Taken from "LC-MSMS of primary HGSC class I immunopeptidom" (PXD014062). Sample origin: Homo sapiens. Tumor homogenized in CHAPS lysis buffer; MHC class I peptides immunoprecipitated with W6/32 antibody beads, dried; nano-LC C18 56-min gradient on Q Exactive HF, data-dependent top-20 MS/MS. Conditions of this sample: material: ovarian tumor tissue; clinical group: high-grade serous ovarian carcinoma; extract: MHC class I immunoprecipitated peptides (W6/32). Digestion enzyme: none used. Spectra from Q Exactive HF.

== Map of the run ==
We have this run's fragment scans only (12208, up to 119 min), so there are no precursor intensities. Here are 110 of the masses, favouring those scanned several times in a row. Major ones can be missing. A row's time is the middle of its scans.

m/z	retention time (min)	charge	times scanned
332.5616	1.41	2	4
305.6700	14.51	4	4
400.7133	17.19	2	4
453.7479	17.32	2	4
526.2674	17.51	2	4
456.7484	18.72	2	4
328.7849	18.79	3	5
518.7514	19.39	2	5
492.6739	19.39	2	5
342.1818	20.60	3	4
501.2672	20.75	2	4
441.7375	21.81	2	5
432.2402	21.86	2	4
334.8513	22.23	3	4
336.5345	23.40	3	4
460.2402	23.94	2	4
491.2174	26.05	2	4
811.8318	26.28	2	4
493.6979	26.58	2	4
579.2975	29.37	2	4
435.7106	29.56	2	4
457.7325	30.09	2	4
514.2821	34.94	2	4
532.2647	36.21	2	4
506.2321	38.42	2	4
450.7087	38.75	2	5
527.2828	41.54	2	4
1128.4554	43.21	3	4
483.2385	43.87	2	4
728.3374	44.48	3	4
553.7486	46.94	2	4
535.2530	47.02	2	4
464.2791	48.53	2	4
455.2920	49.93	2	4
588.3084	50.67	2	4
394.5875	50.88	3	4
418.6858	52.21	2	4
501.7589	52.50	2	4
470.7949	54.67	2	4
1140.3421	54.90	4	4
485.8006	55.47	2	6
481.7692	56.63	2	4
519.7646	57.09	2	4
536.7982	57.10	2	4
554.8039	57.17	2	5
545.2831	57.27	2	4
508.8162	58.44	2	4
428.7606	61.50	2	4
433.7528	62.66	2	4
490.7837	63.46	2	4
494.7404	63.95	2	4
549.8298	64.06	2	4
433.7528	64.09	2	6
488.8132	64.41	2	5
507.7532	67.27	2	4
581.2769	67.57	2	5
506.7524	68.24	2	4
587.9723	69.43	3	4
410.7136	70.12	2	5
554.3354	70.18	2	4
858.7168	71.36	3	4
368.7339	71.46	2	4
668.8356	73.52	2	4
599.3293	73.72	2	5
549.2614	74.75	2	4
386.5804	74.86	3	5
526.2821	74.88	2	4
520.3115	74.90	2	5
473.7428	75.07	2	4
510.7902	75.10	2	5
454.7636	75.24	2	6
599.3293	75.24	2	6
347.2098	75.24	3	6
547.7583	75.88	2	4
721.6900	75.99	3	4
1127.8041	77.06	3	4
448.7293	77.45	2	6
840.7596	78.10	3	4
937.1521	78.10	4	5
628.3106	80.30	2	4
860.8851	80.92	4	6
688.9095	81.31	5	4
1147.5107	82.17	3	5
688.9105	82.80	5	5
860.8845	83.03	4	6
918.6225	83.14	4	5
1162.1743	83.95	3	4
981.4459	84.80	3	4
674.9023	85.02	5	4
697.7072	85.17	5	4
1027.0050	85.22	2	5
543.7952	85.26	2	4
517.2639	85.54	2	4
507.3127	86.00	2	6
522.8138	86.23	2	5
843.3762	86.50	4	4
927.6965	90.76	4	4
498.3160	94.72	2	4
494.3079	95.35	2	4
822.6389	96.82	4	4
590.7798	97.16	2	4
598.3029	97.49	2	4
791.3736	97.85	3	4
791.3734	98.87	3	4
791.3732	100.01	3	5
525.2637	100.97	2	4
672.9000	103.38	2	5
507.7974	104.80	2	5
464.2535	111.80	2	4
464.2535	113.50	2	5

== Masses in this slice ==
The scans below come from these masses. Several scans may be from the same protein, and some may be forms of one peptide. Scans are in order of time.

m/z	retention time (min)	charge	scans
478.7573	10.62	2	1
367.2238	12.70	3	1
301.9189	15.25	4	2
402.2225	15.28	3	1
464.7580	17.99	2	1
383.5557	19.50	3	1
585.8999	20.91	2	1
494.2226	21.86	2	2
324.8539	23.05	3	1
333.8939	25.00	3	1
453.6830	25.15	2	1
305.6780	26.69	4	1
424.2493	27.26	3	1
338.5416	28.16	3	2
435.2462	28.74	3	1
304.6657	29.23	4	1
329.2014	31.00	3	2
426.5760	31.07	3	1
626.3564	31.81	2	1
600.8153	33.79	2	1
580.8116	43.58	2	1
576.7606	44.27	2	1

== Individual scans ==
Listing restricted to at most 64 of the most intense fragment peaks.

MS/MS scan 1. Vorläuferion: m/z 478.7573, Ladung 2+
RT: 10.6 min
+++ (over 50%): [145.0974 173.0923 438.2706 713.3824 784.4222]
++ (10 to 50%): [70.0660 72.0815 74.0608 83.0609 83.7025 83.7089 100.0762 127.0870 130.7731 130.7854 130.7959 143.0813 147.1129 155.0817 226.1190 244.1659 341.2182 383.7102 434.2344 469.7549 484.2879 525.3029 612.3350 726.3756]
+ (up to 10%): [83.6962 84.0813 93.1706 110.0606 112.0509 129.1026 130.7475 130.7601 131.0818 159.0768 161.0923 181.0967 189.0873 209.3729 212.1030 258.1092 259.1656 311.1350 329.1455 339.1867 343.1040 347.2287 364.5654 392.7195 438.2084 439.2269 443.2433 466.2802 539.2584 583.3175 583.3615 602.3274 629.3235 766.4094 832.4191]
Best candidate: ATATSSPPPK
Probability: 99%
Marked peaks:
147.1129,y1
244.1659,y2
341.2182,y3
438.2706,y4
525.3029,y5
612.3350,y6
713.3824,y7
784.4222,y8
173.0923,b2
129.1026,y1-18
766.4094,y8-18
383.7102,y8-18(2+)
434.2344,y9-18(2+)
155.0817,b2-18
226.1190,b3-18
145.0974,a2
469.7549,parent-18(2+)
161.0923,int(TS-28)
189.0873,int(TS)
70.0660,imm P
74.0608,imm T
84.0813,imm K-17

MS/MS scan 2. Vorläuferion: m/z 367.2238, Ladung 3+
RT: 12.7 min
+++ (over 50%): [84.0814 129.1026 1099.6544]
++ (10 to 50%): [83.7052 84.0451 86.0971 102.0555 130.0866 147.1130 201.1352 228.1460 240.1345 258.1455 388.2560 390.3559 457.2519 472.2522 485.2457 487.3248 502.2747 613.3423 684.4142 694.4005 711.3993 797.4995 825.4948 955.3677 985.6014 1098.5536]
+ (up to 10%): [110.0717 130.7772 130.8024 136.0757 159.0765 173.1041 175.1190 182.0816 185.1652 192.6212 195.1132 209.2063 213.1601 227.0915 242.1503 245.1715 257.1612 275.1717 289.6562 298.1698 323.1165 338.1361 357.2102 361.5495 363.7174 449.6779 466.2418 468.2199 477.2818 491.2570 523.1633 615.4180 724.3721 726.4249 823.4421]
Best candidate: RAQEKVLQK
Probability: 99%
Marked peaks:
147.1130,y1
275.1717,y2
388.2560,y3
487.3248,y4
615.4180,y5
228.1460,b2
485.2457,b4
613.3423,b5
825.4948,b7
477.2818,b8(2+)
129.1026,y1-18
130.0866,y1-17
257.1612,y2-18
258.1455,y2-17
468.2199,b4-17
298.1698,b5-18(2+)
694.4005,b6-18
457.2519,a4
797.4995,a7
361.5495,parent-17(3+)
1099.6544,parent
84.0451,imm E-18
84.0814,imm K-17
86.0971,imm L/I
102.0555,imm E

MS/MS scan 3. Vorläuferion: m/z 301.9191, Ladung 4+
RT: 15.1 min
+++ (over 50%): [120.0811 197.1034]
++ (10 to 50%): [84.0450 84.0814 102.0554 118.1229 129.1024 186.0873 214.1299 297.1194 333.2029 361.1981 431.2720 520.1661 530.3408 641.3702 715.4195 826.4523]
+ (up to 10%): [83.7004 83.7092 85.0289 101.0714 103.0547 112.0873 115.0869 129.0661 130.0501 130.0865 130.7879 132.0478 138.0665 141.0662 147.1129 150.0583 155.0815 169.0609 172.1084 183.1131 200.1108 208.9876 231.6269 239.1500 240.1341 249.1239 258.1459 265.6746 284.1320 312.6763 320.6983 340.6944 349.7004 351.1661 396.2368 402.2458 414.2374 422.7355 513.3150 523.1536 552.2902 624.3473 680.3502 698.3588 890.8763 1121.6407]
Best candidate: GRFEGQVRQK
Probability: 99%
Marked peaks:
147.1129,y1
431.2720,y3
530.3408,y4
265.6746,y4(2+)
715.4195,y6
422.7355,y7(2+)
214.1299,b2
361.1981,b3
129.1024,y1-18
130.0865,y1-17
258.1459,y2-17
513.3150,y4-17
641.3702,y5-17
349.7004,y6-17(2+)
826.4523,y7-18
197.1034,b2-17
333.2029,a3
186.0873,int(GQ)
84.0450,imm E-18
84.0814,imm K-17
101.0714,imm Q
102.0554,imm E
112.0873,imm R-17
120.0811,imm F

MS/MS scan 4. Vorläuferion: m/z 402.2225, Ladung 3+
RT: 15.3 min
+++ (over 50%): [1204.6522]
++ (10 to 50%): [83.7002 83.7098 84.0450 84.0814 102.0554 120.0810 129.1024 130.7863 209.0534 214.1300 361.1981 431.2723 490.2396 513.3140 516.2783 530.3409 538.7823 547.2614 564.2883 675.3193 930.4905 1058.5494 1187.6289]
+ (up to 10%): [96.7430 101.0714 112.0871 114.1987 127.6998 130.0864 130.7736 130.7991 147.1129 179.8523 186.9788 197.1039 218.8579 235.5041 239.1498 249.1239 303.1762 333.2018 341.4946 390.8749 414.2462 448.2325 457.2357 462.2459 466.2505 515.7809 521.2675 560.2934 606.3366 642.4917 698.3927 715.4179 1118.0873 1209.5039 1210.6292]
The same neutral mass as scan 3, in a different charge state and at about the same time. Shared peaks include that scan's b2, b3, y1, y3, y4 and y6.
Best candidate: GRFEGQVRQK
Probability: 99%
Marked peaks:
147.1129,y1
431.2723,y3
530.3409,y4
715.4179,y6
214.1300,b2
361.1981,b3
490.2396,b4
547.2614,b5
675.3193,b6
930.4905,b8
1058.5494,b9
129.1024,y1-18
130.0864,y1-17
414.2462,y3-17
513.3140,y4-17
698.3927,y6-17
197.1039,b2-17
457.2357,b8-17(2+)
521.2675,b9-17(2+)
333.2018,a3
462.2459,a4
1204.6522,parent
84.0450,imm E-18
84.0814,imm K-17
101.0714,imm Q
102.0554,imm E
112.0871,imm R-17
120.0810,imm F

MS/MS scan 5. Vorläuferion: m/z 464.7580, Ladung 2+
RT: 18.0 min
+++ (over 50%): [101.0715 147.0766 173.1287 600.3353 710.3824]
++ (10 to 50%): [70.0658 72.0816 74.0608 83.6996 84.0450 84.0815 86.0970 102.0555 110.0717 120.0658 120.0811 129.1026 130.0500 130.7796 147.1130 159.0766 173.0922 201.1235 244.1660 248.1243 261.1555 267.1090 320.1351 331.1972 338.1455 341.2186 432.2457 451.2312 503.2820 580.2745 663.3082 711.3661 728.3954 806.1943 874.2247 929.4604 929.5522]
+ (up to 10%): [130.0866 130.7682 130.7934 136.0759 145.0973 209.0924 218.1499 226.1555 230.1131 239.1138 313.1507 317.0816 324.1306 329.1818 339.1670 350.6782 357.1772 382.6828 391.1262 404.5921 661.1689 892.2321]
Best candidate: SIQPATSPK
Probability: 99%
Marked peaks:
147.1130,y1
244.1660,y2
331.1972,y3
432.2457,y4
503.2820,y5
600.3353,y6
728.3954,y7
201.1235,b2
329.1818,b3
129.1026,y1-18
130.0866,y1-17
226.1555,y2-18
710.3824,y7-18
711.3661,y7-17
173.1287,a2
357.1772,int(PATS)
70.0658,imm P
74.0608,imm T
84.0450,imm Q-17
84.0815,imm K-17
86.0970,imm L/I
101.0715,imm Q

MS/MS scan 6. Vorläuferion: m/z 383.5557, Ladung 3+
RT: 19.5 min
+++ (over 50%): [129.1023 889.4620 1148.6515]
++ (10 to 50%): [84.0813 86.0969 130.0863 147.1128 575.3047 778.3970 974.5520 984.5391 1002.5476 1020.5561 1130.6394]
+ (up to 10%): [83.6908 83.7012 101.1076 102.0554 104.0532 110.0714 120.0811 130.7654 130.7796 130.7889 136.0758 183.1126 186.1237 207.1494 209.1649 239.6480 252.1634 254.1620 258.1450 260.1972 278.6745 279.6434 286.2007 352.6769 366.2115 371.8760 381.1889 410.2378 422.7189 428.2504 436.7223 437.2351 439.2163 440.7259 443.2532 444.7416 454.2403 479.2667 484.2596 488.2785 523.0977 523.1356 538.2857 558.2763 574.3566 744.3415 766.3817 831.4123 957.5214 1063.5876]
Best candidate: RRFDEGKLK
Probability: 99%
Marked peaks:
147.1128,y1
260.1972,y2
574.3566,y5
575.3047,b4
352.6769,b5(2+)
381.1889,b6(2+)
889.4620,b7
1002.5476,b8
129.1023,y1-18
130.0863,y1-17
278.6745,y5-18(2+)
443.2532,b3-17
558.2763,b4-17
279.6434,b4-17(2+)
744.3415,b6-17
436.7223,b7-17(2+)
984.5391,b8-18
974.5520,a8
1148.6515,parent
186.1237,int(GK)
428.2504,int(EGKL)
84.0813,imm K-17
86.0969,imm L/I
101.1076,imm K
102.0554,imm E
120.0811,imm F

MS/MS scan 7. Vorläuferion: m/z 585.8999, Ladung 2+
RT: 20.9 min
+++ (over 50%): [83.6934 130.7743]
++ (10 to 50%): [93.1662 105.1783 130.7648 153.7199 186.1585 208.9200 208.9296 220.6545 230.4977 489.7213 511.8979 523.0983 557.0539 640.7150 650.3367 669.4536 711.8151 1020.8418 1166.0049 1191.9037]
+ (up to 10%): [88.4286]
Best candidate: unassigned

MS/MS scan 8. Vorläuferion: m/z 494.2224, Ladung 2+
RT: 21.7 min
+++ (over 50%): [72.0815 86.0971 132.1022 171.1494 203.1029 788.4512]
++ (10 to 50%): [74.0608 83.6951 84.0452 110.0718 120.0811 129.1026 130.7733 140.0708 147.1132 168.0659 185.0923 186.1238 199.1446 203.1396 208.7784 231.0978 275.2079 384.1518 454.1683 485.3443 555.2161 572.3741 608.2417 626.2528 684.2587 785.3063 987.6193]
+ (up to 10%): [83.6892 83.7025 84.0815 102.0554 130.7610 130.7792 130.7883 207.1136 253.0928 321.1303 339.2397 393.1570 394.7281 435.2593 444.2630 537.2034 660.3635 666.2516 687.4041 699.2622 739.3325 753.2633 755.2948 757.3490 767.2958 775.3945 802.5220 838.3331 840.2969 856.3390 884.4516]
Best candidate: TESNHDTAL
Probability: 99%
Marked peaks:
132.1022,y1
203.1396,y2
757.3490,y7
231.0978,b2
684.2587,b6
785.3063,b7
393.1570,b7(2+)
856.3390,b8
739.3325,y7-18
666.2516,b6-18
767.2958,b7-18
384.1518,b7-18(2+)
838.3331,b8-18
74.0608,a1
203.1029,a2
454.1683,int(SNHD)
84.0452,imm E-18
86.0971,imm L/I
102.0554,imm E
110.0718,imm H
Probably co-isolated: VVTDSPIKK (2+), giving y1 147.1132, b2 199.1446, y2 275.2079, y4 485.3443, y5 572.3741, y6 687.4041, y7 788.4512

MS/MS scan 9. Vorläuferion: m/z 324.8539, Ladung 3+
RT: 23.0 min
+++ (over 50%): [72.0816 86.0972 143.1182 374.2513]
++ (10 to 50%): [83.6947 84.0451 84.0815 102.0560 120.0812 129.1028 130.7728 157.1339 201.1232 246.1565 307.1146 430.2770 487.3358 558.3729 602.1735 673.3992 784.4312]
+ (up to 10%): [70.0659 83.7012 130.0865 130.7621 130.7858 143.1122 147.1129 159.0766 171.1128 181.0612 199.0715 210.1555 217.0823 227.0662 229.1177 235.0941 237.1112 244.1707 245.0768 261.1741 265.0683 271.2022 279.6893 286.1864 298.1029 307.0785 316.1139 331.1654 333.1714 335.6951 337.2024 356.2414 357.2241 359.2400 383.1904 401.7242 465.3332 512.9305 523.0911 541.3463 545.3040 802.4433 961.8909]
Best candidate: AVEDAIARK
Probability: 99%
Marked peaks:
147.1129,y1
374.2513,y3
487.3358,y4
244.1707,y4(2+)
558.3729,y5
279.6893,y5(2+)
673.3992,y6
337.2024,y6(2+)
802.4433,y7
401.7242,y7(2+)
171.1128,b2
129.1028,y1-18
130.0865,y1-17
286.1864,y2-17
356.2414,y3-18
357.2241,y3-17
541.3463,y5-17
784.4312,y7-18
143.1182,a2
201.1232,int(VE-28)
217.0823,int(ED-28)
227.0662,int(ED-18)
229.1177,int(VE)
245.0768,int(ED)
298.1029,int(EDA-18)
316.1139,int(EDA)
72.0816,imm V
84.0451,imm E-18
84.0815,imm K-17
86.0972,imm L/I
102.0560,imm E

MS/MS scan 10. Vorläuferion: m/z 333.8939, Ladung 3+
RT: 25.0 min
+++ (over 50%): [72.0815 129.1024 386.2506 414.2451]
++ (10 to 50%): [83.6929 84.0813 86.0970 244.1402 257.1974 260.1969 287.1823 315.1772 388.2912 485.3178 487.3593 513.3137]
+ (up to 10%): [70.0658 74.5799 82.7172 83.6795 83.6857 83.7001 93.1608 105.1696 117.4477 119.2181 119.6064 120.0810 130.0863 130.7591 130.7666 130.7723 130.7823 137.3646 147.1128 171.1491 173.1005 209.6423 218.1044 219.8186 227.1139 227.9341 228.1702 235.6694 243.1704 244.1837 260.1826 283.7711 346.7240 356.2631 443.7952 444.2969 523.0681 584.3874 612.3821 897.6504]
Best candidate: SRAVVVKKI
Probability: 99%
Marked peaks:
260.1969,y2
388.2912,y3
487.3593,y4
244.1837,y4(2+)
244.1402,b2
315.1772,b3
414.2451,b4
513.3137,b5
612.3821,b6
243.1704,y2-17
235.6694,y4-17(2+)
227.1139,b2-17
287.1823,a3
386.2506,a4
485.3178,a5
584.3874,a6
228.1702,int(VK)
257.1974,int(KK)
356.2631,int(VKK)
72.0815,imm V
84.0813,imm K-17
86.0970,imm L/I

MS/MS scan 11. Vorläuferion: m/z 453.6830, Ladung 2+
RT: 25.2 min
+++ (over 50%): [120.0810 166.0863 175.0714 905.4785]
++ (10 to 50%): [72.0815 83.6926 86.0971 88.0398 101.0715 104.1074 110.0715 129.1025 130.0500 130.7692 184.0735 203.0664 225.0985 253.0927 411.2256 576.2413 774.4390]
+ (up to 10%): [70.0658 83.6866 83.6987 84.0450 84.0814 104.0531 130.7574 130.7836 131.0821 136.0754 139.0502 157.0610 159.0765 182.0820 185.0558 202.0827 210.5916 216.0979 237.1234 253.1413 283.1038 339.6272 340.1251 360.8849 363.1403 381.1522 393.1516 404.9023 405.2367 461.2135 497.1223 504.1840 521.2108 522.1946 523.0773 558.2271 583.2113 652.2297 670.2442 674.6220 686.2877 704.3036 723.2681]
Best candidate: DSQDHSAF
Probability: 95%
Marked peaks:
166.0863,y1
237.1234,y2
461.2135,y4
576.2413,y5
704.3036,y6
203.0664,b2
583.2113,b5
670.2442,b6
558.2271,y5-18
686.2877,y6-18
185.0558,b2-18
283.1038,b5-18(2+)
652.2297,b6-18
723.2681,b7-18
88.0398,a1
175.0714,a2
131.0821,int(SA-28)
159.0765,int(SA)
216.0979,int(SQ)
225.0985,int(HS)
253.0927,int(DH)
340.1251,int(DHS)
381.1522,int(QDH)
84.0450,imm Q-17
101.0715,imm Q
110.0715,imm H
120.0810,imm F

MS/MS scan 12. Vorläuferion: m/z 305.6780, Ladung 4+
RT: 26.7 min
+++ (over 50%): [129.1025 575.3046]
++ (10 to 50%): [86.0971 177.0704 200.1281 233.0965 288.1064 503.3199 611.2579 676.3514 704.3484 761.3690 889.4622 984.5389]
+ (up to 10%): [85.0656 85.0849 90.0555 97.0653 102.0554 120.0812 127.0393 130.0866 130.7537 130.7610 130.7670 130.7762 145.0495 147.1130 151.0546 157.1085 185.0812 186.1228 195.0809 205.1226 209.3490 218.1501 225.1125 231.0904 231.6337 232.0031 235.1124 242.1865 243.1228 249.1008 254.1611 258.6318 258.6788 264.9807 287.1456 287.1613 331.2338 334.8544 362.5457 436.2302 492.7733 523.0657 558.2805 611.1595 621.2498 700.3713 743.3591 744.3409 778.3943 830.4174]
Against scan 6, the neutral mass is about 71.04 Da heavier. Shared peaks include scan 6's b4 and b7. Moved by the same mass: that scan's y1 to 218.1501 (y2 here), y2 to 331.2338 (y3 here).
Best candidate: RRFDEGKLKA
Probability: 99%
Marked peaks:
90.0555,y1
218.1501,y2
331.2338,y3
258.6788,y5(2+)
157.1085,b2(2+)
575.3046,b4
704.3484,b5
761.3690,b6
889.4622,b7
334.8544,b8(3+)
558.2805,b4-17
743.3591,b6-18
744.3409,b6-17
436.2302,b7-18(2+)
984.5389,b8-18
492.7733,b8-18(2+)
676.3514,a5
186.1228,int(GK)
242.1865,int(KL)
86.0971,imm L/I
102.0554,imm E
120.0812,imm F

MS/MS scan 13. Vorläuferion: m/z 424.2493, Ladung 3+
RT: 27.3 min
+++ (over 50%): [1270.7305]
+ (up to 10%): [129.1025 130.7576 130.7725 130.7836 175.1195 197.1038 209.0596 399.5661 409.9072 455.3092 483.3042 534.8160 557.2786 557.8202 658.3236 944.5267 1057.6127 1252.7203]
Best candidate: GRIGVITNRER
Probability: 90%
Marked peaks:
175.1195,y1
944.5267,y8
1057.6127,y9
483.3042,b5
557.2786,y4-17
658.3236,y5-17
197.1038,b2-17
455.3092,a5
1270.7305,parent

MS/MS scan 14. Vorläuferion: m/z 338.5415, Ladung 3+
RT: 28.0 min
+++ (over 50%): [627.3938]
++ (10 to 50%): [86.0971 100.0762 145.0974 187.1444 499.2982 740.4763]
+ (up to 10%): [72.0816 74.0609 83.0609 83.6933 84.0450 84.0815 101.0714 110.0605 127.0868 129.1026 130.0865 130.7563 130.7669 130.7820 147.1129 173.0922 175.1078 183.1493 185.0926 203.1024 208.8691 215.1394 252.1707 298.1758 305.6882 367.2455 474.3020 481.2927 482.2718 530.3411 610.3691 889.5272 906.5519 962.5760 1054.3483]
Best candidate: ATTLPIRNK
Probability: 99%
Marked peaks:
147.1129,y1
74.0609,y1(2+)
530.3411,y4
627.3938,y5
740.4763,y6
173.0922,b2
129.1026,y1-18
130.0865,y1-17
610.3691,y5-17
305.6882,y5-17(2+)
145.0974,a2
175.1078,int(TT-28)
185.0926,int(TT-18)
187.1444,int(TL-28)
203.1024,int(TT)
215.1394,int(TL)
367.2455,int(PIR)
84.0815,imm K-17
86.0971,imm L/I

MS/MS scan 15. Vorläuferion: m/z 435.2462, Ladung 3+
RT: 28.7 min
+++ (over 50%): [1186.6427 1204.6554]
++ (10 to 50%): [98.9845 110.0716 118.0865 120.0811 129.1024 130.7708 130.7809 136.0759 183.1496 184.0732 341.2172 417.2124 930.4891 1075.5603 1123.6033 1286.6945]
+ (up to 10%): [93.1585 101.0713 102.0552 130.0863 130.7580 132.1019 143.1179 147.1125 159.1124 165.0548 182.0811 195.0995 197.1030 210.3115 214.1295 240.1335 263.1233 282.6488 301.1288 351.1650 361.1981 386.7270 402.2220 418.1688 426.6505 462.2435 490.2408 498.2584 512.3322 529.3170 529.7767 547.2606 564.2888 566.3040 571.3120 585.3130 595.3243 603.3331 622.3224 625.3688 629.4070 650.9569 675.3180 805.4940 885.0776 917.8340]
Compared with scan 3, this peptide measures about 99.07 Da heavier. Recurring here: scan 3's b2 and b3. Moved by the same mass: scan 3's y4 to 629.4070 (y5 here).
Best candidate: GRFEGQVRQKV
Probability: 99%
Marked peaks:
118.0865,y1
629.4070,y5
214.1295,b2
361.1981,b3
490.2408,b4
547.2606,b5
675.3180,b6
930.4891,b8
529.7767,b9(2+)
1186.6427,b10
512.3322,y4-18
197.1030,b2-17
585.3130,b10-17(2+)
462.2435,a4
101.0713,imm Q
102.0552,imm E
120.0811,imm F

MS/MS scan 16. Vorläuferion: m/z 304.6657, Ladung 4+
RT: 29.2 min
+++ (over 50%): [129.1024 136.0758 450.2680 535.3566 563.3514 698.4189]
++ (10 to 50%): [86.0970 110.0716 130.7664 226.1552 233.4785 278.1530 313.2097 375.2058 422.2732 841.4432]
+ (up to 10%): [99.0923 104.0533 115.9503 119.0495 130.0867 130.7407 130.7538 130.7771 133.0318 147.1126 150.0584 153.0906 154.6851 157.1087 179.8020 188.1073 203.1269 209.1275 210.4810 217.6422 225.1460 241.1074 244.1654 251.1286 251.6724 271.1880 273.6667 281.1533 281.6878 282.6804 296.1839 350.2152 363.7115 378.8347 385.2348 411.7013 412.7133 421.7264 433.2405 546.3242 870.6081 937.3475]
Best candidate: RRHLYDPKM
Probability: 99%
Marked peaks:
150.0584,y1
278.1530,y2
375.2058,y3
188.1073,y3(2+)
313.2097,b2
157.1087,b2(2+)
450.2680,b3
563.3514,b4
363.7115,b5(2+)
841.4432,b6
281.1533,b6(3+)
296.1839,b2-17
433.2405,b3-17
546.3242,b4-17
273.6667,b4-17(2+)
412.7133,b6-17(2+)
422.2732,a3
535.3566,a4
226.1552,int(PK)
86.0970,imm L/I
104.0533,imm M
110.0716,imm H
136.0758,imm Y

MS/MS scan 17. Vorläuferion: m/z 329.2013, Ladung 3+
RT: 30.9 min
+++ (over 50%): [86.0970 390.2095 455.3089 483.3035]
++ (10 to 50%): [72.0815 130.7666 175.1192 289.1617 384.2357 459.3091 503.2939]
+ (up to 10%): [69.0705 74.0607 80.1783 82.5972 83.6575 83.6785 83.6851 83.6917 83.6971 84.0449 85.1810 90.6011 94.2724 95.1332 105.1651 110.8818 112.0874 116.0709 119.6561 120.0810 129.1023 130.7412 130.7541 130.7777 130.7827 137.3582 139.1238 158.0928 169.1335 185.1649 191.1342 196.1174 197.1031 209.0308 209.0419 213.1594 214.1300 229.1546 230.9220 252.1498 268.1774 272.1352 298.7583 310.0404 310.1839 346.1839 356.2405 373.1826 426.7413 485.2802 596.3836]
Best candidate: GRIGVITNR
Probability: 99%
Marked peaks:
175.1192,y1
289.1617,y2
390.2095,y3
503.2939,y4
252.1498,y4(2+)
214.1300,b2
384.2357,b4
483.3035,b5
596.3836,b6
158.0928,y1-17
272.1352,y2-17
373.1826,y3-17
485.2802,y4-18
196.1174,b2-18
197.1031,b2-17
310.1839,b3-17
356.2405,a4
455.3089,a5
185.1649,int(VI-28)
213.1594,int(VI)
72.0815,imm V
74.0607,imm T
86.0970,imm L/I
112.0874,imm R-17

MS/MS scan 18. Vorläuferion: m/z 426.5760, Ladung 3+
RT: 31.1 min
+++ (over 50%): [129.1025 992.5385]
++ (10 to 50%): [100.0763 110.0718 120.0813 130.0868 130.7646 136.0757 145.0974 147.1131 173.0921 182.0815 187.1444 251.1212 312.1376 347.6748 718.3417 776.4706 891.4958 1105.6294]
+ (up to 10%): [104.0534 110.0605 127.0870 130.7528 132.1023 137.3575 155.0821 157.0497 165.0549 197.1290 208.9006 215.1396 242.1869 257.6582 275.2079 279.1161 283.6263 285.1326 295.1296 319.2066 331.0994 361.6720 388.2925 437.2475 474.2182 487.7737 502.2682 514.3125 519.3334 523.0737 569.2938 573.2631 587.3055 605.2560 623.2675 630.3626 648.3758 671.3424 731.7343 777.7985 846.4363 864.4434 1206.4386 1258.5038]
Best candidate: ATITDKEMLKK
Probability: 99%
Marked peaks:
147.1131,y1
275.2079,y2
388.2925,y3
519.3334,y4
648.3758,y5
776.4706,y6
891.4958,y7
992.5385,y8
1105.6294,y9
173.0921,b2
129.1025,y1-18
130.0868,y1-17
630.3626,y5-18
437.2475,y7-18(2+)
487.7737,y8-18(2+)
155.0821,b2-18
145.0974,a2
187.1444,int(TI-28)
197.1290,int(TI-18)
215.1396,int(TI)
242.1869,int(LK)
474.2182,int(TDKE)
502.2682,int(KEML)
104.0534,imm M

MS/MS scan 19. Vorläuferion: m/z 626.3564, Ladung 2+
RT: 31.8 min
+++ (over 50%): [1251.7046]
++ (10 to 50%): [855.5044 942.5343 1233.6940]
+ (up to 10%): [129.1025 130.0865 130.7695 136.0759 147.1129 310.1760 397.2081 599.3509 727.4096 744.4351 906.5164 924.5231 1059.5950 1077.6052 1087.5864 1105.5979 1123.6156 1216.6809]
Best candidate: [+42.0106]-SIRVTQKSYK
Probability: 99%
Marked peaks:
147.1129,y1
310.1760,y2
397.2081,y3
599.3509,b5
727.4096,b6
855.5044,b7
942.5343,b8
1105.5979,b9
129.1025,y1-18
130.0865,y1-17
924.5231,b8-18
1087.5864,b9-18
1077.6052,a9
1251.7046,parent
136.0759,imm Y

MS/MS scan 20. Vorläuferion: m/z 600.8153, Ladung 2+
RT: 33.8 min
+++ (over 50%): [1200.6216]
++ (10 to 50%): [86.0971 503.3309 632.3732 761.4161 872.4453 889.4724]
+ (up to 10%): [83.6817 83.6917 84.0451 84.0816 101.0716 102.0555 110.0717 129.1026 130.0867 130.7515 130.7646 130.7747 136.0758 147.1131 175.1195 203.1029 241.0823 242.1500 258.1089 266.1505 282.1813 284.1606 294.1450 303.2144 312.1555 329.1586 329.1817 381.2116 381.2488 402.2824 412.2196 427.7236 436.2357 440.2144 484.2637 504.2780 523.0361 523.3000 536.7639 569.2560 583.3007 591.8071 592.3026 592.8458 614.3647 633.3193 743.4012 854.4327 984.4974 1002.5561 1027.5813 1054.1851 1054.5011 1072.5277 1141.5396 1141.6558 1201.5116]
Best candidate: [-17.0265]-QSLQEETVRK
Probability: 99%
Marked peaks:
147.1131,y1
303.2144,y2
402.2824,y3
503.3309,y4
632.3732,y5
761.4161,y6
381.2116,y6(2+)
889.4724,y7
1002.5561,y8
312.1555,b3
440.2144,b4
569.2560,b5
129.1026,y1-18
130.0867,y1-17
614.3647,y5-18
743.4012,y6-18
872.4453,y7-17
436.2357,y7-18(2+)
294.1450,b3-18
84.0451,a1
284.1606,a3
412.2196,a4
591.8071,parent-18(2+)
592.3026,parent-17(2+)
1200.6216,parent
242.1500,int(LQ)
258.1089,int(QE)
329.1817,int(SLQ)
84.0816,imm K-17
86.0971,imm L/I
101.0716,imm Q
102.0555,imm E

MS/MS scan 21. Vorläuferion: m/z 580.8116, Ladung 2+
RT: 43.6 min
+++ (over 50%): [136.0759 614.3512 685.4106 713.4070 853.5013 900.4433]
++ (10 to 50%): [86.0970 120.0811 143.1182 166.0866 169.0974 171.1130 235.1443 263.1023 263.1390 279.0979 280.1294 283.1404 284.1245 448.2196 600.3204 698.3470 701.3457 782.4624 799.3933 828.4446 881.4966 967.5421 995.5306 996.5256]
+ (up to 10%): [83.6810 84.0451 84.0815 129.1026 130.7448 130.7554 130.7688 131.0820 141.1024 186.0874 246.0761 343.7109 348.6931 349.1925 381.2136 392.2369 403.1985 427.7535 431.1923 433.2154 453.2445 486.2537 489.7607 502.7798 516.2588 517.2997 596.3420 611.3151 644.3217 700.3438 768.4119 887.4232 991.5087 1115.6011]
Best candidate: SRKNNIPANF
Probability: 90%
Marked peaks:
166.0866,y1
280.1294,y2
448.2196,y4
600.3204,b5
713.4070,b6
881.4966,b8
995.5306,b9
263.1023,y2-17
431.1923,y4-17
348.6931,b6-17(2+)
489.7607,b9-17(2+)
685.4106,a6
853.5013,a8
967.5421,a9
283.1404,int(PAN)
84.0815,imm K-17
86.0970,imm L/I
120.0811,imm F

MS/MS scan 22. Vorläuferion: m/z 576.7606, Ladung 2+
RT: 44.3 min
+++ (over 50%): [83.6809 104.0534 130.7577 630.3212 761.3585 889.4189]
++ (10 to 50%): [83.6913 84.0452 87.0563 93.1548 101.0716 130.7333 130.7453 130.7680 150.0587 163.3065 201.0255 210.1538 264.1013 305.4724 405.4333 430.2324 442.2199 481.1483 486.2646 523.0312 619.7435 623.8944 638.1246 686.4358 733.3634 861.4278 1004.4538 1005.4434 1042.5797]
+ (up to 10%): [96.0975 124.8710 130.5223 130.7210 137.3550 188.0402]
Best candidate: SRLESGMQNM
Probability: 99%
Marked peaks:
150.0587,y1
264.1013,y2
486.2646,b4
630.3212,b6
761.3585,b7
889.4189,b8
733.3634,a7
861.4278,a8
84.0452,imm E-18
87.0563,imm N
101.0716,imm Q
104.0534,imm M

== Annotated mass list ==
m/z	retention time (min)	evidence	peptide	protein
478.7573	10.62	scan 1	ATATSSPPPK	FYTTD1
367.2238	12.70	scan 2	RAQEKVLQK	BIN2 (or a close relative)
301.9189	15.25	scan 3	GRFEGQVRQK	MEN1
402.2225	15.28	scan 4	GRFEGQVRQK	MEN1
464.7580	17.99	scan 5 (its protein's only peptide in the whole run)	SIQPATSPK	NAALADL2 (rests on one peptide)
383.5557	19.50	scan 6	RRFDEGKLK	CNN3
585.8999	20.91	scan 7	no label	-
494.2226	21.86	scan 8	TESNHDTAL	ANKRD17 (or a close relative)
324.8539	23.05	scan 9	AVEDAIARK	ZC3H18
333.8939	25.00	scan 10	SRAVVVKKI	KRT8 (or a close relative)
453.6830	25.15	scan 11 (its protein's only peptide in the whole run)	DSQDHSAF	ZNF579 (rests on one peptide)
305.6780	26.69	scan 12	RRFDEGKLKA	CNN3
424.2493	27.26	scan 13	GRIGVITNRER	RPS4X
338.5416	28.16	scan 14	ATTLPIRNK	ANKRD17
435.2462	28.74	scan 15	GRFEGQVRQKV	MEN1
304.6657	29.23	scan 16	RRHLYDPKM	CNN3
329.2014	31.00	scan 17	GRIGVITNR	RPS4X
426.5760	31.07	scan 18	ATITDKEMLKK	ANKRD17
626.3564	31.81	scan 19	[+42.0106]-SIRVTQKSYK	KRT8 (or a close relative)
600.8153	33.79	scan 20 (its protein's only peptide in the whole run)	[-17.0265]-QSLQEETVRK	COL1A2 (rests on one peptide)
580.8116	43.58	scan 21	SRKNNIPANF	FYTTD1
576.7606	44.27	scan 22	SRLESGMQNM	KRT8 (or a close relative)

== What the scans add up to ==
- Scans 1 and 21: 2 peptides of UAP56-interacting factor (FYTTD1, Q96QD9). These scans cover residues 11-20 and 164-173 of its 318 residues.
- Scans 3, 4 and 15: 2 peptides of Menin (MEN1, O00255). These scans cover residues 445-455 of its 610 residues.
- Scans 6, 12 and 16: 3 peptides of Calponin-3 (CNN3, Q15417). These scans cover residues 150-159 and 185-193 of its 329 residues.
- Scans 8, 14 and 18: 3 peptides of Ankyrin repeat domain-containing protein 17 (ANKRD17, O75179). These scans cover residues 769-777, 1079-1087 and 1423-1433 of its 2603 residues. 1 of the peptides could also come from a close relative.
- Scans 10, 19 and 22: 3 peptides of Keratin, type II cytoskeletal 8 (KRT8, P05787). These scans cover residues 2-11, 400-409 and 458-466 of its 483 residues.
- Scans 13 and 17: 2 peptides of Small ribosomal subunit protein eS4, X isoform (RPS4X, P62701). These scans cover residues 190-200 of its 263 residues.